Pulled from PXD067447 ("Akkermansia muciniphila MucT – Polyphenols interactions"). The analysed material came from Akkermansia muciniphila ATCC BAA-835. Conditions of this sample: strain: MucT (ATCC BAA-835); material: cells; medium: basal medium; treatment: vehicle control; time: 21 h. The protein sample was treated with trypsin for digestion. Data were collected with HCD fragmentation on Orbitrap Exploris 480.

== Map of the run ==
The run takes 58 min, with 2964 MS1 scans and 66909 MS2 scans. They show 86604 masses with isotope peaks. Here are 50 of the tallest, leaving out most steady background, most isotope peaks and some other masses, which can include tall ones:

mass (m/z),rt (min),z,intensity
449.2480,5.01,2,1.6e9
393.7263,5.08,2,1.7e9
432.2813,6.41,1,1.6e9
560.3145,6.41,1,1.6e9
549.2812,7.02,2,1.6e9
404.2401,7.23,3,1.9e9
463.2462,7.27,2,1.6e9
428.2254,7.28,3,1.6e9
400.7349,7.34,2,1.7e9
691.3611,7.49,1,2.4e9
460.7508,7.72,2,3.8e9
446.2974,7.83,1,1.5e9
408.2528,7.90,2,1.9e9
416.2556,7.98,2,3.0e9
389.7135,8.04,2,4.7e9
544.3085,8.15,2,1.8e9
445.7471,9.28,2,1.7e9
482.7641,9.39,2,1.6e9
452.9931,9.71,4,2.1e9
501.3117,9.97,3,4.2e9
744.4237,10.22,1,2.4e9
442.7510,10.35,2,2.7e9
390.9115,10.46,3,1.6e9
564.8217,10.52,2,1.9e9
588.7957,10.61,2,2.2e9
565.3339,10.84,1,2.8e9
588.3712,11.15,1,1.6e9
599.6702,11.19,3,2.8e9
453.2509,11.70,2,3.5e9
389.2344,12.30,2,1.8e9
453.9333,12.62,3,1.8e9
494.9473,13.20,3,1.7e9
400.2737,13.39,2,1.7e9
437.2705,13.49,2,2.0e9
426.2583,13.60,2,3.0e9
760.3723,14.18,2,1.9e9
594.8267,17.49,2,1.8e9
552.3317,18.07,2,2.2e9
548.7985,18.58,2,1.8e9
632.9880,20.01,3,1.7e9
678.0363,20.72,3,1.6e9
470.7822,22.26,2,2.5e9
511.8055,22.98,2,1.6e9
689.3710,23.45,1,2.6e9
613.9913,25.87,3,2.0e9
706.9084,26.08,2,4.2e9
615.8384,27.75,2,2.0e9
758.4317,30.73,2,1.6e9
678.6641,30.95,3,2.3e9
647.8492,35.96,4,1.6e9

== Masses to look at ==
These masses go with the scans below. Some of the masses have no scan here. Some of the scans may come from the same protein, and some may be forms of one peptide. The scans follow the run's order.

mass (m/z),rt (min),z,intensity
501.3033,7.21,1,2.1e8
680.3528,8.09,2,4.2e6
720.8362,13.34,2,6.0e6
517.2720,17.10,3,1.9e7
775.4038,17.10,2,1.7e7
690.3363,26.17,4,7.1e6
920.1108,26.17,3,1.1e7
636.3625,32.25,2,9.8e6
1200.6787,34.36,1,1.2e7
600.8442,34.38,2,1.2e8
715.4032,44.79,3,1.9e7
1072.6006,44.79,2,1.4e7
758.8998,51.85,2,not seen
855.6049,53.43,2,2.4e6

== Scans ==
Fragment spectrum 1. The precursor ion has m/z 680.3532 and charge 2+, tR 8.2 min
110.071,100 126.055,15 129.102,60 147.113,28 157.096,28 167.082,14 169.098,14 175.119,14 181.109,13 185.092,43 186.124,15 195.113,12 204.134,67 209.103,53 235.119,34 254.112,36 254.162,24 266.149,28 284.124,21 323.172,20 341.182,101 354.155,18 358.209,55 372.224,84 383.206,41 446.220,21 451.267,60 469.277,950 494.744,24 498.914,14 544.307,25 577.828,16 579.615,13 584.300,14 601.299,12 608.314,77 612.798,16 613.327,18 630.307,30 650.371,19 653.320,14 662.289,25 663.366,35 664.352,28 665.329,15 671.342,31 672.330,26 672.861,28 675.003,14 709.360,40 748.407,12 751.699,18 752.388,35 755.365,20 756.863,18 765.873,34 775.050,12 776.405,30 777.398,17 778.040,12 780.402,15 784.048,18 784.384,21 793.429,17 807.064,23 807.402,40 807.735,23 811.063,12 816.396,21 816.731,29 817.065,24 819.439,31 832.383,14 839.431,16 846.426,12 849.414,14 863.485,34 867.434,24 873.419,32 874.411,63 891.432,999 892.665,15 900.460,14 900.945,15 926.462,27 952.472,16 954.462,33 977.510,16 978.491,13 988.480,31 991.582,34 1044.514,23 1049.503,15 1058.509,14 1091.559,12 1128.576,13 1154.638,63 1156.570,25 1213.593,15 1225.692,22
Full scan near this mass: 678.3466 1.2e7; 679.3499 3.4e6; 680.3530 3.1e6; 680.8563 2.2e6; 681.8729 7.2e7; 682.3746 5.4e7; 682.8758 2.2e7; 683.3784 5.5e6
Putative IDs:
  RPEPQPADPPAGK | 99%
From: DUF805 domain-containing protein (Amuc_1482, B2UL31)
Peak annotations:
147.113: y1+ +K
204.134: y2+ +G
372.224: y4+ +PA
469.277: y5+ +P
584.300: y6+ +D
752.388: y8+ +PA
977.510: y10+ +PQ
254.162: b2+ +RP
383.206: b3+ +E
608.314: b5+ +PQ
776.405: b7+ +PA
891.432: b8+ +D
446.220: b8++
988.480: b9+ +P
494.744: b9++
1156.570: b11+ +PA
1213.593: b12+ +G
129.102: y1-H2O+
186.124: y2-H2O+
873.419: b8-H2O+
874.411: b8-NH3+
748.407: a7+
1128.576: a11+
671.342: precursor-H2O++
169.098: internal PA
195.113: internal PP
266.149: internal PPA
284.124: internal PAD
323.172: internal PQP

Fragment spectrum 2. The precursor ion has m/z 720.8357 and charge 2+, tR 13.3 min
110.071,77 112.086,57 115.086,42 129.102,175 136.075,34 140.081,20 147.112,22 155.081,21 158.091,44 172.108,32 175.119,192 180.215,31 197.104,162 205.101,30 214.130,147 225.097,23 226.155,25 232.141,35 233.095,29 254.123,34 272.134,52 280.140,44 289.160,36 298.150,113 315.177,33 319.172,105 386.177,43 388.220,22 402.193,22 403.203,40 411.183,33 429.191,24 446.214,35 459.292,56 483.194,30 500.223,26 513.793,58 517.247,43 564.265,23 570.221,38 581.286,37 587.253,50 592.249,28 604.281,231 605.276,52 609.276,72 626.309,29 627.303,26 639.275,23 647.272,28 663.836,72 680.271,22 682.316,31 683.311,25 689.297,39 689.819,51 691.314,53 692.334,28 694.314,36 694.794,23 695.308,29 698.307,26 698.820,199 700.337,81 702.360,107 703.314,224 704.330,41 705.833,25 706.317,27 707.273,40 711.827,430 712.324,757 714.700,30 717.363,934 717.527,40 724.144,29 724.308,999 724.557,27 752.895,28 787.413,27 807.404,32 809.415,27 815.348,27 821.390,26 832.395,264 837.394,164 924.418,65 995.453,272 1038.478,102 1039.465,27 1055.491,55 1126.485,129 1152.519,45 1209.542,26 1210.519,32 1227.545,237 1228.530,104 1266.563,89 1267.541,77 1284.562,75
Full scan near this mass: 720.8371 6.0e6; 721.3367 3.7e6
Putative IDs:
  GRTMYDISNNNR | 99%
From: Peptidase S11 D-alanyl-D-alanine carboxypeptidase 1 (Amuc_1480, B2UL29)
Peak annotations:
175.119: y1+ +R
289.160: y2+ +N
403.203: y3+ +N
517.247: y4+ +N
604.281: y5+ +S
717.363: y6+ +I
832.395: y7+ +D
995.453: y8+ +Y
1126.485: y9+ +M
1227.545: y10+ +T
692.334: y11++ +R
214.130: b2+ +GR
315.177: b3+ +T
446.214: b4+ +M
609.276: b5+ +Y
724.308: b6+ +D
837.394: b7+ +I
924.418: b8+ +S
1038.478: b9+ +N
1152.519: b10+ +N
1266.563: b11+ +N
158.091: y1-NH3+
272.134: y2-NH3+
386.177: y3-NH3+
500.223: y4-NH3+
587.253: y5-NH3+
700.337: y6-NH3+
1209.542: y10-H2O+
1210.519: y10-NH3+
605.276: y10-H2O++
683.311: y11-H2O++
197.104: b2-NH3+
298.150: b3-NH3+
429.191: b4-NH3+
592.249: b5-NH3+
707.273: b6-NH3+
581.286: a5+
711.827: precursor-H2O++
712.324: precursor-NH3++
205.101: internal TM-CO
233.095: internal TM
112.086: immonium R-NH3
136.075: immonium Y

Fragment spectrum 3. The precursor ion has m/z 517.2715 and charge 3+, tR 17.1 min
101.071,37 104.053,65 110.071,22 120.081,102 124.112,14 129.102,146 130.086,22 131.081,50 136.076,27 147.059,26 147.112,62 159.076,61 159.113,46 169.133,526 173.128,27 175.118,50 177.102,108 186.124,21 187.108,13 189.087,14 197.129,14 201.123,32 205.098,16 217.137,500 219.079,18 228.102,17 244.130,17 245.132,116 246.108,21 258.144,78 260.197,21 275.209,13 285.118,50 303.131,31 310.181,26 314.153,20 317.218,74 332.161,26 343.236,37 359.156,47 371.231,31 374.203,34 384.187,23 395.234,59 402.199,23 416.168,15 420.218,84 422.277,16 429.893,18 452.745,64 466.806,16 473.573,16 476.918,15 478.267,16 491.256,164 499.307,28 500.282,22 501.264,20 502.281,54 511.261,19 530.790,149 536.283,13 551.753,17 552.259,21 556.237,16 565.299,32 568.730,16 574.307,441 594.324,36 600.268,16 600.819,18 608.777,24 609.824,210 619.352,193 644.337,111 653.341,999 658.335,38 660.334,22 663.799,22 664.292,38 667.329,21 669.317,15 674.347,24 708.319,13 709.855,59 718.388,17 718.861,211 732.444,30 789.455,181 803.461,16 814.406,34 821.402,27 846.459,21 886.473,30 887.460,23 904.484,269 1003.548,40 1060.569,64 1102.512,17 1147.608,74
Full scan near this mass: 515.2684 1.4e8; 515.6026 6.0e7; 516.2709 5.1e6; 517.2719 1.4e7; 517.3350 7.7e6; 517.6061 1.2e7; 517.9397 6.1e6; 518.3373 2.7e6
Putative IDs:
  LMSASGVDGIKAGTSR | 99%
From: Peptidase S11 D-alanyl-D-alanine carboxypeptidase 1 (Amuc_1480, B2UL29)
Peak annotations:
175.118: y1+ +R
420.218: y4+ +GTS
491.256: y5+ +A
619.352: y6+ +K
310.181: y6++
732.444: y7+ +I
789.455: y8+ +G
395.234: y8++
904.484: y9+ +D
452.745: y9++
1003.548: y10+ +V
502.281: y10++
1060.569: y11+ +G
530.790: y11++
1147.608: y12+ +S
574.307: y12++
609.824: y13++ +A
653.341: y14++ +S
718.861: y15++ +M
245.132: b2+ +LM
332.161: b3+ +S
886.473: y9-H2O+
887.460: y9-NH3+
565.299: y12-H2O++
600.819: y13-H2O++
644.337: y14-H2O++
709.855: y15-H2O++
314.153: b3-H2O+
217.137: a2+
511.261: precursor-H2O+++
131.081: internal SA-CO
159.076: internal SA
189.087: internal TS
219.079: internal MS
244.130: internal SGV
246.108: internal SAS
303.131: internal SASG
359.156: internal SGVD
104.053: immonium M

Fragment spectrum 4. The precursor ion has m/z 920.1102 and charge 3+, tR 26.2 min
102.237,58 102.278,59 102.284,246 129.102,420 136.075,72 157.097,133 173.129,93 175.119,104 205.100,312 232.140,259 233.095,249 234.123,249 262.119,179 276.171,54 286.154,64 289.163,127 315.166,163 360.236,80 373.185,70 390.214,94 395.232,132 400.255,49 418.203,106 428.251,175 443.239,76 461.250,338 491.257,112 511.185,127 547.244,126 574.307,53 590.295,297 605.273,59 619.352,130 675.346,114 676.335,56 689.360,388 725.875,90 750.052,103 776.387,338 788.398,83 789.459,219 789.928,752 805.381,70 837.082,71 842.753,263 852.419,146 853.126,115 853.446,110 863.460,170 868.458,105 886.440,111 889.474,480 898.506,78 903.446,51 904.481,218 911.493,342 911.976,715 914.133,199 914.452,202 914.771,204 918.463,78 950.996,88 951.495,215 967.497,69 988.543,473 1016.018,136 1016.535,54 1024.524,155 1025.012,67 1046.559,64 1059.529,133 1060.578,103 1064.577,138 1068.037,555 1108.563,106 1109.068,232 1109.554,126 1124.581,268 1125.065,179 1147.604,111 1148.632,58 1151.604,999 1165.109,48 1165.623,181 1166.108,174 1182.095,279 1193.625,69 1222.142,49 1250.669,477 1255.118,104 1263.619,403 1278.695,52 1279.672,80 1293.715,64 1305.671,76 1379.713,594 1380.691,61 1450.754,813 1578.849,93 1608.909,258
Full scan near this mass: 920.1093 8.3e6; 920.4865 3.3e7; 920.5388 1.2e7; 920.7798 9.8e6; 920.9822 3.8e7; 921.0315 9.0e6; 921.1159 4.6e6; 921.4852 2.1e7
Relative to scan 3, the neutral mass is about 1208.52 Da heavier. The peaks in common include that scan's y5+, y6+, y8+, y8++, y9+, y11+, y12+ and y12++.
Putative IDs:
  TMYDISNNNRLMSASGVDGIKAGTSR | 99%
From: Peptidase S11 D-alanyl-D-alanine carboxypeptidase 1 (Amuc_1480, B2UL29)
Peak annotations:
175.119: y1+ +R
491.257: y5+
619.352: y6+ +K
789.459: y8+ +GI
395.232: y8++
904.481: y9+ +D
1060.578: y11+ +GV
1147.604: y12+ +S
574.307: y12++
1305.671: y14+ +SA
853.446: y17++ +RLM
967.497: y19++ +NN
1024.524: y20++ +N
1068.037: y21++ +S
1124.581: y22++ +I
1182.095: y23++ +D
788.398: y23+++
1263.619: y24++ +Y
842.753: y24+++
233.095: b2+ +TM
511.185: b4+ +YD
605.273: b10++
1016.018: y20-NH3++
1059.529: y21-NH3++
1255.118: y24-NH3++
205.100: a2+
315.166: internal ISN
136.075: immonium Y
Another precursor seems to contribute: NFKAEVYVLTKEEGGR (2+), giving y2+ 232.140, b2+ 262.119, y3+ 289.163, b3+ 390.214, y4+ 418.203, b4+ 461.250, y5+ 547.244, b5+ 590.295, y6+ 675.346, b6+ 689.360, y7+ 776.387, b7+ 852.419, y8+ 889.474, b8+ 951.495, y9+ 988.543, b9+ 1064.577, y10+ 1151.604, b10+ 1165.623, y11+ 1250.669, b11+ 1293.715, y12+ 1379.713, y13+ 1450.754, y14+ 1578.849

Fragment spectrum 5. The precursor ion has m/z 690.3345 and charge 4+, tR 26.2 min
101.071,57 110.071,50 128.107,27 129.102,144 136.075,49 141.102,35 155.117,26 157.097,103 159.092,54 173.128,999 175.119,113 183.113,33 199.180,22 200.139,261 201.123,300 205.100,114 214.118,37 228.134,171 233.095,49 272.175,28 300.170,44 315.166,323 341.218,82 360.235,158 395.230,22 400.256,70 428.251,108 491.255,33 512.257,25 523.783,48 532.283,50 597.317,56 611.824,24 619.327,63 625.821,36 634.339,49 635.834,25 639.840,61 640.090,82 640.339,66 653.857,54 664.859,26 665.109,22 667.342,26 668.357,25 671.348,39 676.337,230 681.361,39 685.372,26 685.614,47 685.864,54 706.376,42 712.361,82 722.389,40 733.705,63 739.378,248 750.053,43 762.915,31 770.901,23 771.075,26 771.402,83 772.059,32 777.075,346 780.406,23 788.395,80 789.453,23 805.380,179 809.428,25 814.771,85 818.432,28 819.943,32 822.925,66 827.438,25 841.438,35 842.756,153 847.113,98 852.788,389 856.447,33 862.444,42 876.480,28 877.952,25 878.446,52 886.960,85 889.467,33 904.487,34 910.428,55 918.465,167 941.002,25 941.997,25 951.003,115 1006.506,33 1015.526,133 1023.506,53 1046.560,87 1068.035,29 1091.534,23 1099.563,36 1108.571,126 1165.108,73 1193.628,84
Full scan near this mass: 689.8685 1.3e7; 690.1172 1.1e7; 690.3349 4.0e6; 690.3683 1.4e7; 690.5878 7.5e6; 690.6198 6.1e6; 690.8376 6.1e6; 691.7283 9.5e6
Same neutral mass as scan 4, at another charge and at about the same time. Recurring here: scan 4's y1+, y5+, y8+, y8++, y9+, y21++, y23+++ and y24+++.
Putative IDs:
  TMYDISNNNRLMSASGVDGIKAGTSR | 90%
From: Peptidase S11 D-alanyl-D-alanine carboxypeptidase 1 (Amuc_1480, B2UL29)
Peak annotations:
175.119: y1+ +R
491.255: y5+
789.453: y8+ +GIK
395.230: y8++
904.487: y9+ +D
1068.035: y21++
712.361: y21+++
750.053: y22+++ +I
788.395: y23+++ +D
842.756: y24+++ +Y
233.095: b2+ +TM
1015.526: y20-H2O++
205.100: a2+
136.075: immonium Y
Another precursor seems to contribute: TVNILWEKQSNHLFKLEGSGDGKR (4+), giving b2+ 201.123, b3+ 315.166, y3+ 360.235, b4+ 428.251, y5+ 532.283, y7+ 676.337, y8+ 805.380, y9+ 918.465, y10+ 1046.560, y11+ 1193.628

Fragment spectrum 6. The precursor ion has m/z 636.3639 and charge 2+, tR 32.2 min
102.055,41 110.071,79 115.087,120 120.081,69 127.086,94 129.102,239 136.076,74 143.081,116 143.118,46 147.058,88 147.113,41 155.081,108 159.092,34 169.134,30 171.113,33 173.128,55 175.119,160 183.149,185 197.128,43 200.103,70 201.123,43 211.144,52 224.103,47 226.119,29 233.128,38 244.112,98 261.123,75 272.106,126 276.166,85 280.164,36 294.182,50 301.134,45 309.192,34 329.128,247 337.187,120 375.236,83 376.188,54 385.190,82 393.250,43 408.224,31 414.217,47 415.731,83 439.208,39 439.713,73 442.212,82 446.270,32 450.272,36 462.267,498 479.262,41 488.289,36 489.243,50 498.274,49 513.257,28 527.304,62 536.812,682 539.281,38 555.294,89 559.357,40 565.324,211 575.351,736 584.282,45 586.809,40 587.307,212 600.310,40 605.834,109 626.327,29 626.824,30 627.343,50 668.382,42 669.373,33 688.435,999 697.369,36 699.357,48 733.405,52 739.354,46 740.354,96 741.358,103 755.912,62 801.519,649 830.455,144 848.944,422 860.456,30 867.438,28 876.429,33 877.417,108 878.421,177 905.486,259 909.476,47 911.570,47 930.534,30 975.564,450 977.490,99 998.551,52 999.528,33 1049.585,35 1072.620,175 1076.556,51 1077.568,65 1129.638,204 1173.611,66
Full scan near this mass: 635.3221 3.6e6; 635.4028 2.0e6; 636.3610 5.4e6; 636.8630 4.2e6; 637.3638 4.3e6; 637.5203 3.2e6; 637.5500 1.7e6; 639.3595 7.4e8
Putative IDs:
  AAGPC[+71.0371]LLLSVTR | 90%
From: Peptidase S11 D-alanyl-D-alanine carboxypeptidase 1 (Amuc_1480, B2UL29)
Peak annotations:
175.119: y1+ +R
276.166: y2+ +T
375.236: y3+ +V
462.267: y4+ +S
575.351: y5+ +L
688.435: y6+ +L
801.519: y7+ +L
975.564: y8+ +C[+71.0371]
488.289: y8++
1072.620: y9+ +P
536.812: y9++
1129.638: y10+ +G
565.324: y10++
143.081: b2+ +AA
200.103: b3+ +G
584.282: b6+ +PC[+71.0371]L
697.369: b7+ +L
115.087: a2+
669.373: a7+
127.086: internal GP-CO
155.081: internal GP
173.128: internal LS-CO
201.123: internal LS
226.119: internal AGP
244.112: internal PC[+71.0371]-CO
272.106: internal PC[+71.0371]
329.128: internal GPC[+71.0371]
385.190: internal PC[+71.0371]L
442.212: internal GPC[+71.0371]L
498.274: internal PC[+71.0371]LL

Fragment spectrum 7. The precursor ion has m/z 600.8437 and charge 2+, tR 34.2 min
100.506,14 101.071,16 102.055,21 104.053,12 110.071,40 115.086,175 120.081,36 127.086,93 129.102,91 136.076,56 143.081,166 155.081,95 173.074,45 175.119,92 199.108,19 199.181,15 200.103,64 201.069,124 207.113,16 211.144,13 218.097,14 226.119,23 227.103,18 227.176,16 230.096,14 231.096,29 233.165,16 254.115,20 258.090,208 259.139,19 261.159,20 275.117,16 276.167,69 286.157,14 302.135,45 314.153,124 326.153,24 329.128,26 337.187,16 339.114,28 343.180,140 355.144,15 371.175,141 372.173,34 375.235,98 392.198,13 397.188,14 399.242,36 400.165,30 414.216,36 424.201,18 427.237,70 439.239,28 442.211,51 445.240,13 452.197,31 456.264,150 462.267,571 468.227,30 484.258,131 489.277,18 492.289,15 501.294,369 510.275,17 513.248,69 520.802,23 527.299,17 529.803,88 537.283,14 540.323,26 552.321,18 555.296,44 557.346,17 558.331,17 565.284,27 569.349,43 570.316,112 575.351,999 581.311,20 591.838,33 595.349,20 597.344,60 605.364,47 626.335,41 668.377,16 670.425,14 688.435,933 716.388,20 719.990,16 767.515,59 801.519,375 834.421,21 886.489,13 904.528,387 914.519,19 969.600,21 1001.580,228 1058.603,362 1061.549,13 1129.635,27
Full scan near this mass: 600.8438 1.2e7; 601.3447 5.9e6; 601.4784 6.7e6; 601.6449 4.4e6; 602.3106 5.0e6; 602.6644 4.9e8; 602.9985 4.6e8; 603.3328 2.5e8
Relative to scan 6, this peptide measures about 71.04 Da lighter. The peaks in common include that scan's b3+, y1+, y2+, y3+, y4+, y5+, y6+ and y7+. Moved by the same mass, divided by the ion's charge: scan 6's b6+ to 513.248, b7+ to 626.335, y8+ to 904.528, y9+ to 1001.580, y9++ to 501.294.
Putative IDs:
  AAGPCLLLSVTR | 99%
From: Peptidase S11 D-alanyl-D-alanine carboxypeptidase 1 (Amuc_1480, B2UL29)
Peak annotations:
175.119: y1+ +R
276.167: y2+ +T
375.235: y3+ +V
462.267: y4+ +S
575.351: y5+ +L
688.435: y6+ +L
801.519: y7+ +L
904.528: y8+ +C
1001.580: y9+ +P
501.294: y9++
1058.603: y10+ +G
529.803: y10++
1129.635: y11+ +A
143.081: b2+ +AA
200.103: b3+ +G
400.165: b5+ +PC
513.248: b6+ +L
626.335: b7+ +L
259.139: y2-NH3+
445.240: y4-NH3+
557.346: y5-H2O+
670.425: y6-H2O+
492.289: y9-H2O++
520.802: y10-H2O++
115.086: a2+
591.838: precursor-H2O++
127.086: internal GP-CO
155.081: internal GP
173.074: internal PC-CO
199.181: internal LL-CO
201.069: internal PC
226.119: internal AGP
227.176: internal LL
258.090: internal GPC
314.153: internal PCL
329.128: internal AGPC
371.175: internal GPCL
427.237: internal PCLL
540.323: internal PCLLL

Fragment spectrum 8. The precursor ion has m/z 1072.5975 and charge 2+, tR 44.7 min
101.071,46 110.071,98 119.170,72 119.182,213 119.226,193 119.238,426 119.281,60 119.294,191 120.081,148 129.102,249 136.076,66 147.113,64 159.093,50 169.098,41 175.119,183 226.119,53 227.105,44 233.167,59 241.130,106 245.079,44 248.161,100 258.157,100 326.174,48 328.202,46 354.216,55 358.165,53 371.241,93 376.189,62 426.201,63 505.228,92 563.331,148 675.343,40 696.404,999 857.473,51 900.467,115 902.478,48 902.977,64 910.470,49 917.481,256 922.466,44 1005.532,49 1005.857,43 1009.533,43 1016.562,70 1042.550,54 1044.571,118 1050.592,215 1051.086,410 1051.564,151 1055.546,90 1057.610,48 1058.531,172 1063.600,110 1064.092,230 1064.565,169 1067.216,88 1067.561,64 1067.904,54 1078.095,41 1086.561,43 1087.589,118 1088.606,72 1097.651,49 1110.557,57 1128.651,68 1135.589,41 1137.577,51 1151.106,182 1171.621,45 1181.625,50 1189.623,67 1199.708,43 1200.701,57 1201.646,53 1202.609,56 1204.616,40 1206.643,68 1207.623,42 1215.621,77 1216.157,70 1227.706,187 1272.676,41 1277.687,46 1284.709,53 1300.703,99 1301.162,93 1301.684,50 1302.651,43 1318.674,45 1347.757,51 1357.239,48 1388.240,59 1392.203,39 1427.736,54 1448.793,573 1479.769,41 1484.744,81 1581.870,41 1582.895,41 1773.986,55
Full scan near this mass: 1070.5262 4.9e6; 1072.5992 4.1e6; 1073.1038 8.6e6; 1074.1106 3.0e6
Putative IDs:
  TRLPLDTFIAVPQEAFGLR | 99%
From: Peptidase S11 D-alanyl-D-alanine carboxypeptidase 1 (Amuc_1480, B2UL29)
Peak annotations:
175.119: y1+ +R
563.331: y5+
917.481: y8+ +PQE
1016.562: y9+ +V
1087.589: y10+ +A
1347.757: y12+ +FI
1448.793: y13+ +T
1773.986: y16+ +PLD
258.157: b2+ +TR
371.241: b3+ +L
696.404: b6+ +PLD
1057.610: b9+ +TFI
1128.651: b10+ +A
1227.706: b11+ +V
1581.870: b14+ +PQE
328.202: y3-NH3+
675.343: y6-NH3+
900.467: y8-NH3+
241.130: b2-NH3+
354.216: b3-NH3+
1063.600: precursor-H2O++
1064.092: precursor-NH3++
326.174: internal PLD
426.201: internal PQEA
101.071: immonium Q
120.081: immonium F

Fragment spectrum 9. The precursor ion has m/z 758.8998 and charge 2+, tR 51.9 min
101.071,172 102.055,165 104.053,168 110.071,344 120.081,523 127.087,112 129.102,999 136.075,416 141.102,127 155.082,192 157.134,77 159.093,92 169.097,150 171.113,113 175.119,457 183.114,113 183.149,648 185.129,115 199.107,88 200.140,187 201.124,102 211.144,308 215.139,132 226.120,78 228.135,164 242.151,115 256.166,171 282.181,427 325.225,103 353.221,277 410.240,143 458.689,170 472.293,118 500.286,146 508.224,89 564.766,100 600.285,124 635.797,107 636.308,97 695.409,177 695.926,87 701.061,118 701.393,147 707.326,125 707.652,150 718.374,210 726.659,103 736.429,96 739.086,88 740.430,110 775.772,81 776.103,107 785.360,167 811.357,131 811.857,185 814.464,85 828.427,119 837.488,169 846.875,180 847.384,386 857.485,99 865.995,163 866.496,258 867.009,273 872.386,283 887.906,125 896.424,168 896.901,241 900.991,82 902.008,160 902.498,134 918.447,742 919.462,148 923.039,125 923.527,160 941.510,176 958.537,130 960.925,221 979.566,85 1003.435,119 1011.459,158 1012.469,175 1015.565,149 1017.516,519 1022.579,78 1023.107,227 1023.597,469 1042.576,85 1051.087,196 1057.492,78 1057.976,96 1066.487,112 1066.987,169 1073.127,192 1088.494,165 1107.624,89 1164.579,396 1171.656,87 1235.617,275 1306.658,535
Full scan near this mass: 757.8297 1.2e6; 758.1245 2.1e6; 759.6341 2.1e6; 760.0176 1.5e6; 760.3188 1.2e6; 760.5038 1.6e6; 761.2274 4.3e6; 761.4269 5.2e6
Putative IDs:
  PIAAFVAEMNNLAR | 99%
From: Peptidase S11 D-alanyl-D-alanine carboxypeptidase 1 (Amuc_1480, B2UL29)
Peak annotations:
175.119: y1+ +R
918.447: y8+
1017.516: y9+ +V
1164.579: y10+ +F
1235.617: y11+ +A
1306.658: y12+ +A
211.144: b2+ +PI
282.181: b3+ +A
353.221: b4+ +A
500.286: b5+ +F
183.149: a2+
325.225: a4+
472.293: a5+
256.166: internal IAA
102.055: immonium E
104.053: immonium M
120.081: immonium F

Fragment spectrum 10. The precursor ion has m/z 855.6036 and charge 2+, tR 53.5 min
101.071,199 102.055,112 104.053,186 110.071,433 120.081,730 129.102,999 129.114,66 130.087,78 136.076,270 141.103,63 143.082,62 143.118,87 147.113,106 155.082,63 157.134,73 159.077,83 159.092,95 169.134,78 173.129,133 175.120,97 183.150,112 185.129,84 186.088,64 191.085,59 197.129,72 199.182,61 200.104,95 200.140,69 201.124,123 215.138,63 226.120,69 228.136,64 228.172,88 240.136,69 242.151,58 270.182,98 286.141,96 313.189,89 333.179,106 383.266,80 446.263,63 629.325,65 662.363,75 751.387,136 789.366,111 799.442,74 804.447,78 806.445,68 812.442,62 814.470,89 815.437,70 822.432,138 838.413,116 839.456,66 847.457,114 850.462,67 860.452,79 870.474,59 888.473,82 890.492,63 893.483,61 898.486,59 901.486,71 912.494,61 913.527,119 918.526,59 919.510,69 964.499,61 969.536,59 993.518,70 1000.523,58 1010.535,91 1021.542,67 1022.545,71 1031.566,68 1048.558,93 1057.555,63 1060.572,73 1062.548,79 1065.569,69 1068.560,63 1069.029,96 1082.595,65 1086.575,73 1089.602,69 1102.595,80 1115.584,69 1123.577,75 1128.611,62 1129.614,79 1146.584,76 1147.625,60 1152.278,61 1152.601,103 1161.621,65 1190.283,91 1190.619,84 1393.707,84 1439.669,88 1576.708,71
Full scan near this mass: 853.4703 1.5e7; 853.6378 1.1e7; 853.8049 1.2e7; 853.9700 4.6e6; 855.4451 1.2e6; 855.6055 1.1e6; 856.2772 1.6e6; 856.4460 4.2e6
Putative IDs: none found

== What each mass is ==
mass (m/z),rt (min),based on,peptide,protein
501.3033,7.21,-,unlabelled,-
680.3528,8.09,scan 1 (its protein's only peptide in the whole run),RPEPQPADPPAGK,DUF805 domain-containing protein (B2UL31) (rests on one peptide)
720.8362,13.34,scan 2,GRTMYDISNNNR,Peptidase S11 D-alanyl-D-alanine carboxypeptidase 1 (B2UL29)
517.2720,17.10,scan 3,LMSASGVDGIKAGTSR,Peptidase S11 D-alanyl-D-alanine carboxypeptidase 1 (B2UL29)
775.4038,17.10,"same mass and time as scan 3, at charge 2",LMSASGVDGIKAGTSR,Peptidase S11 D-alanyl-D-alanine carboxypeptidase 1 (B2UL29)
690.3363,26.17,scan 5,TMYDISNNNRLMSASGVDGIKAGTSR,Peptidase S11 D-alanyl-D-alanine carboxypeptidase 1 (B2UL29)
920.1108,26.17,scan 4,TMYDISNNNRLMSASGVDGIKAGTSR,Peptidase S11 D-alanyl-D-alanine carboxypeptidase 1 (B2UL29)
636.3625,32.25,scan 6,AAGPC[+71.0371]LLLSVTR,Peptidase S11 D-alanyl-D-alanine carboxypeptidase 1 (B2UL29)
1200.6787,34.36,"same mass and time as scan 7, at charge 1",AAGPCLLLSVTR,Peptidase S11 D-alanyl-D-alanine carboxypeptidase 1 (B2UL29)
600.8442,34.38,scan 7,AAGPCLLLSVTR,Peptidase S11 D-alanyl-D-alanine carboxypeptidase 1 (B2UL29)
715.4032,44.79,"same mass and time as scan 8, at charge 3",TRLPLDTFIAVPQEAFGLR,Peptidase S11 D-alanyl-D-alanine carboxypeptidase 1 (B2UL29)
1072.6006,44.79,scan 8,TRLPLDTFIAVPQEAFGLR,Peptidase S11 D-alanyl-D-alanine carboxypeptidase 1 (B2UL29)
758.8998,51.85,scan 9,PIAAFVAEMNNLAR,Peptidase S11 D-alanyl-D-alanine carboxypeptidase 1 (B2UL29)
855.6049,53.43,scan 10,unlabelled,-

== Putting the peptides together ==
- Scans 2, 3, 4, 5, 6, 7, 8 and 9: 6 peptides of Peptidase S11 D-alanyl-D-alanine carboxypeptidase 1 (Amuc_1480, B2UL29). These scans cover residues 68-86, 137-150 and 211-250 of its 323 residues.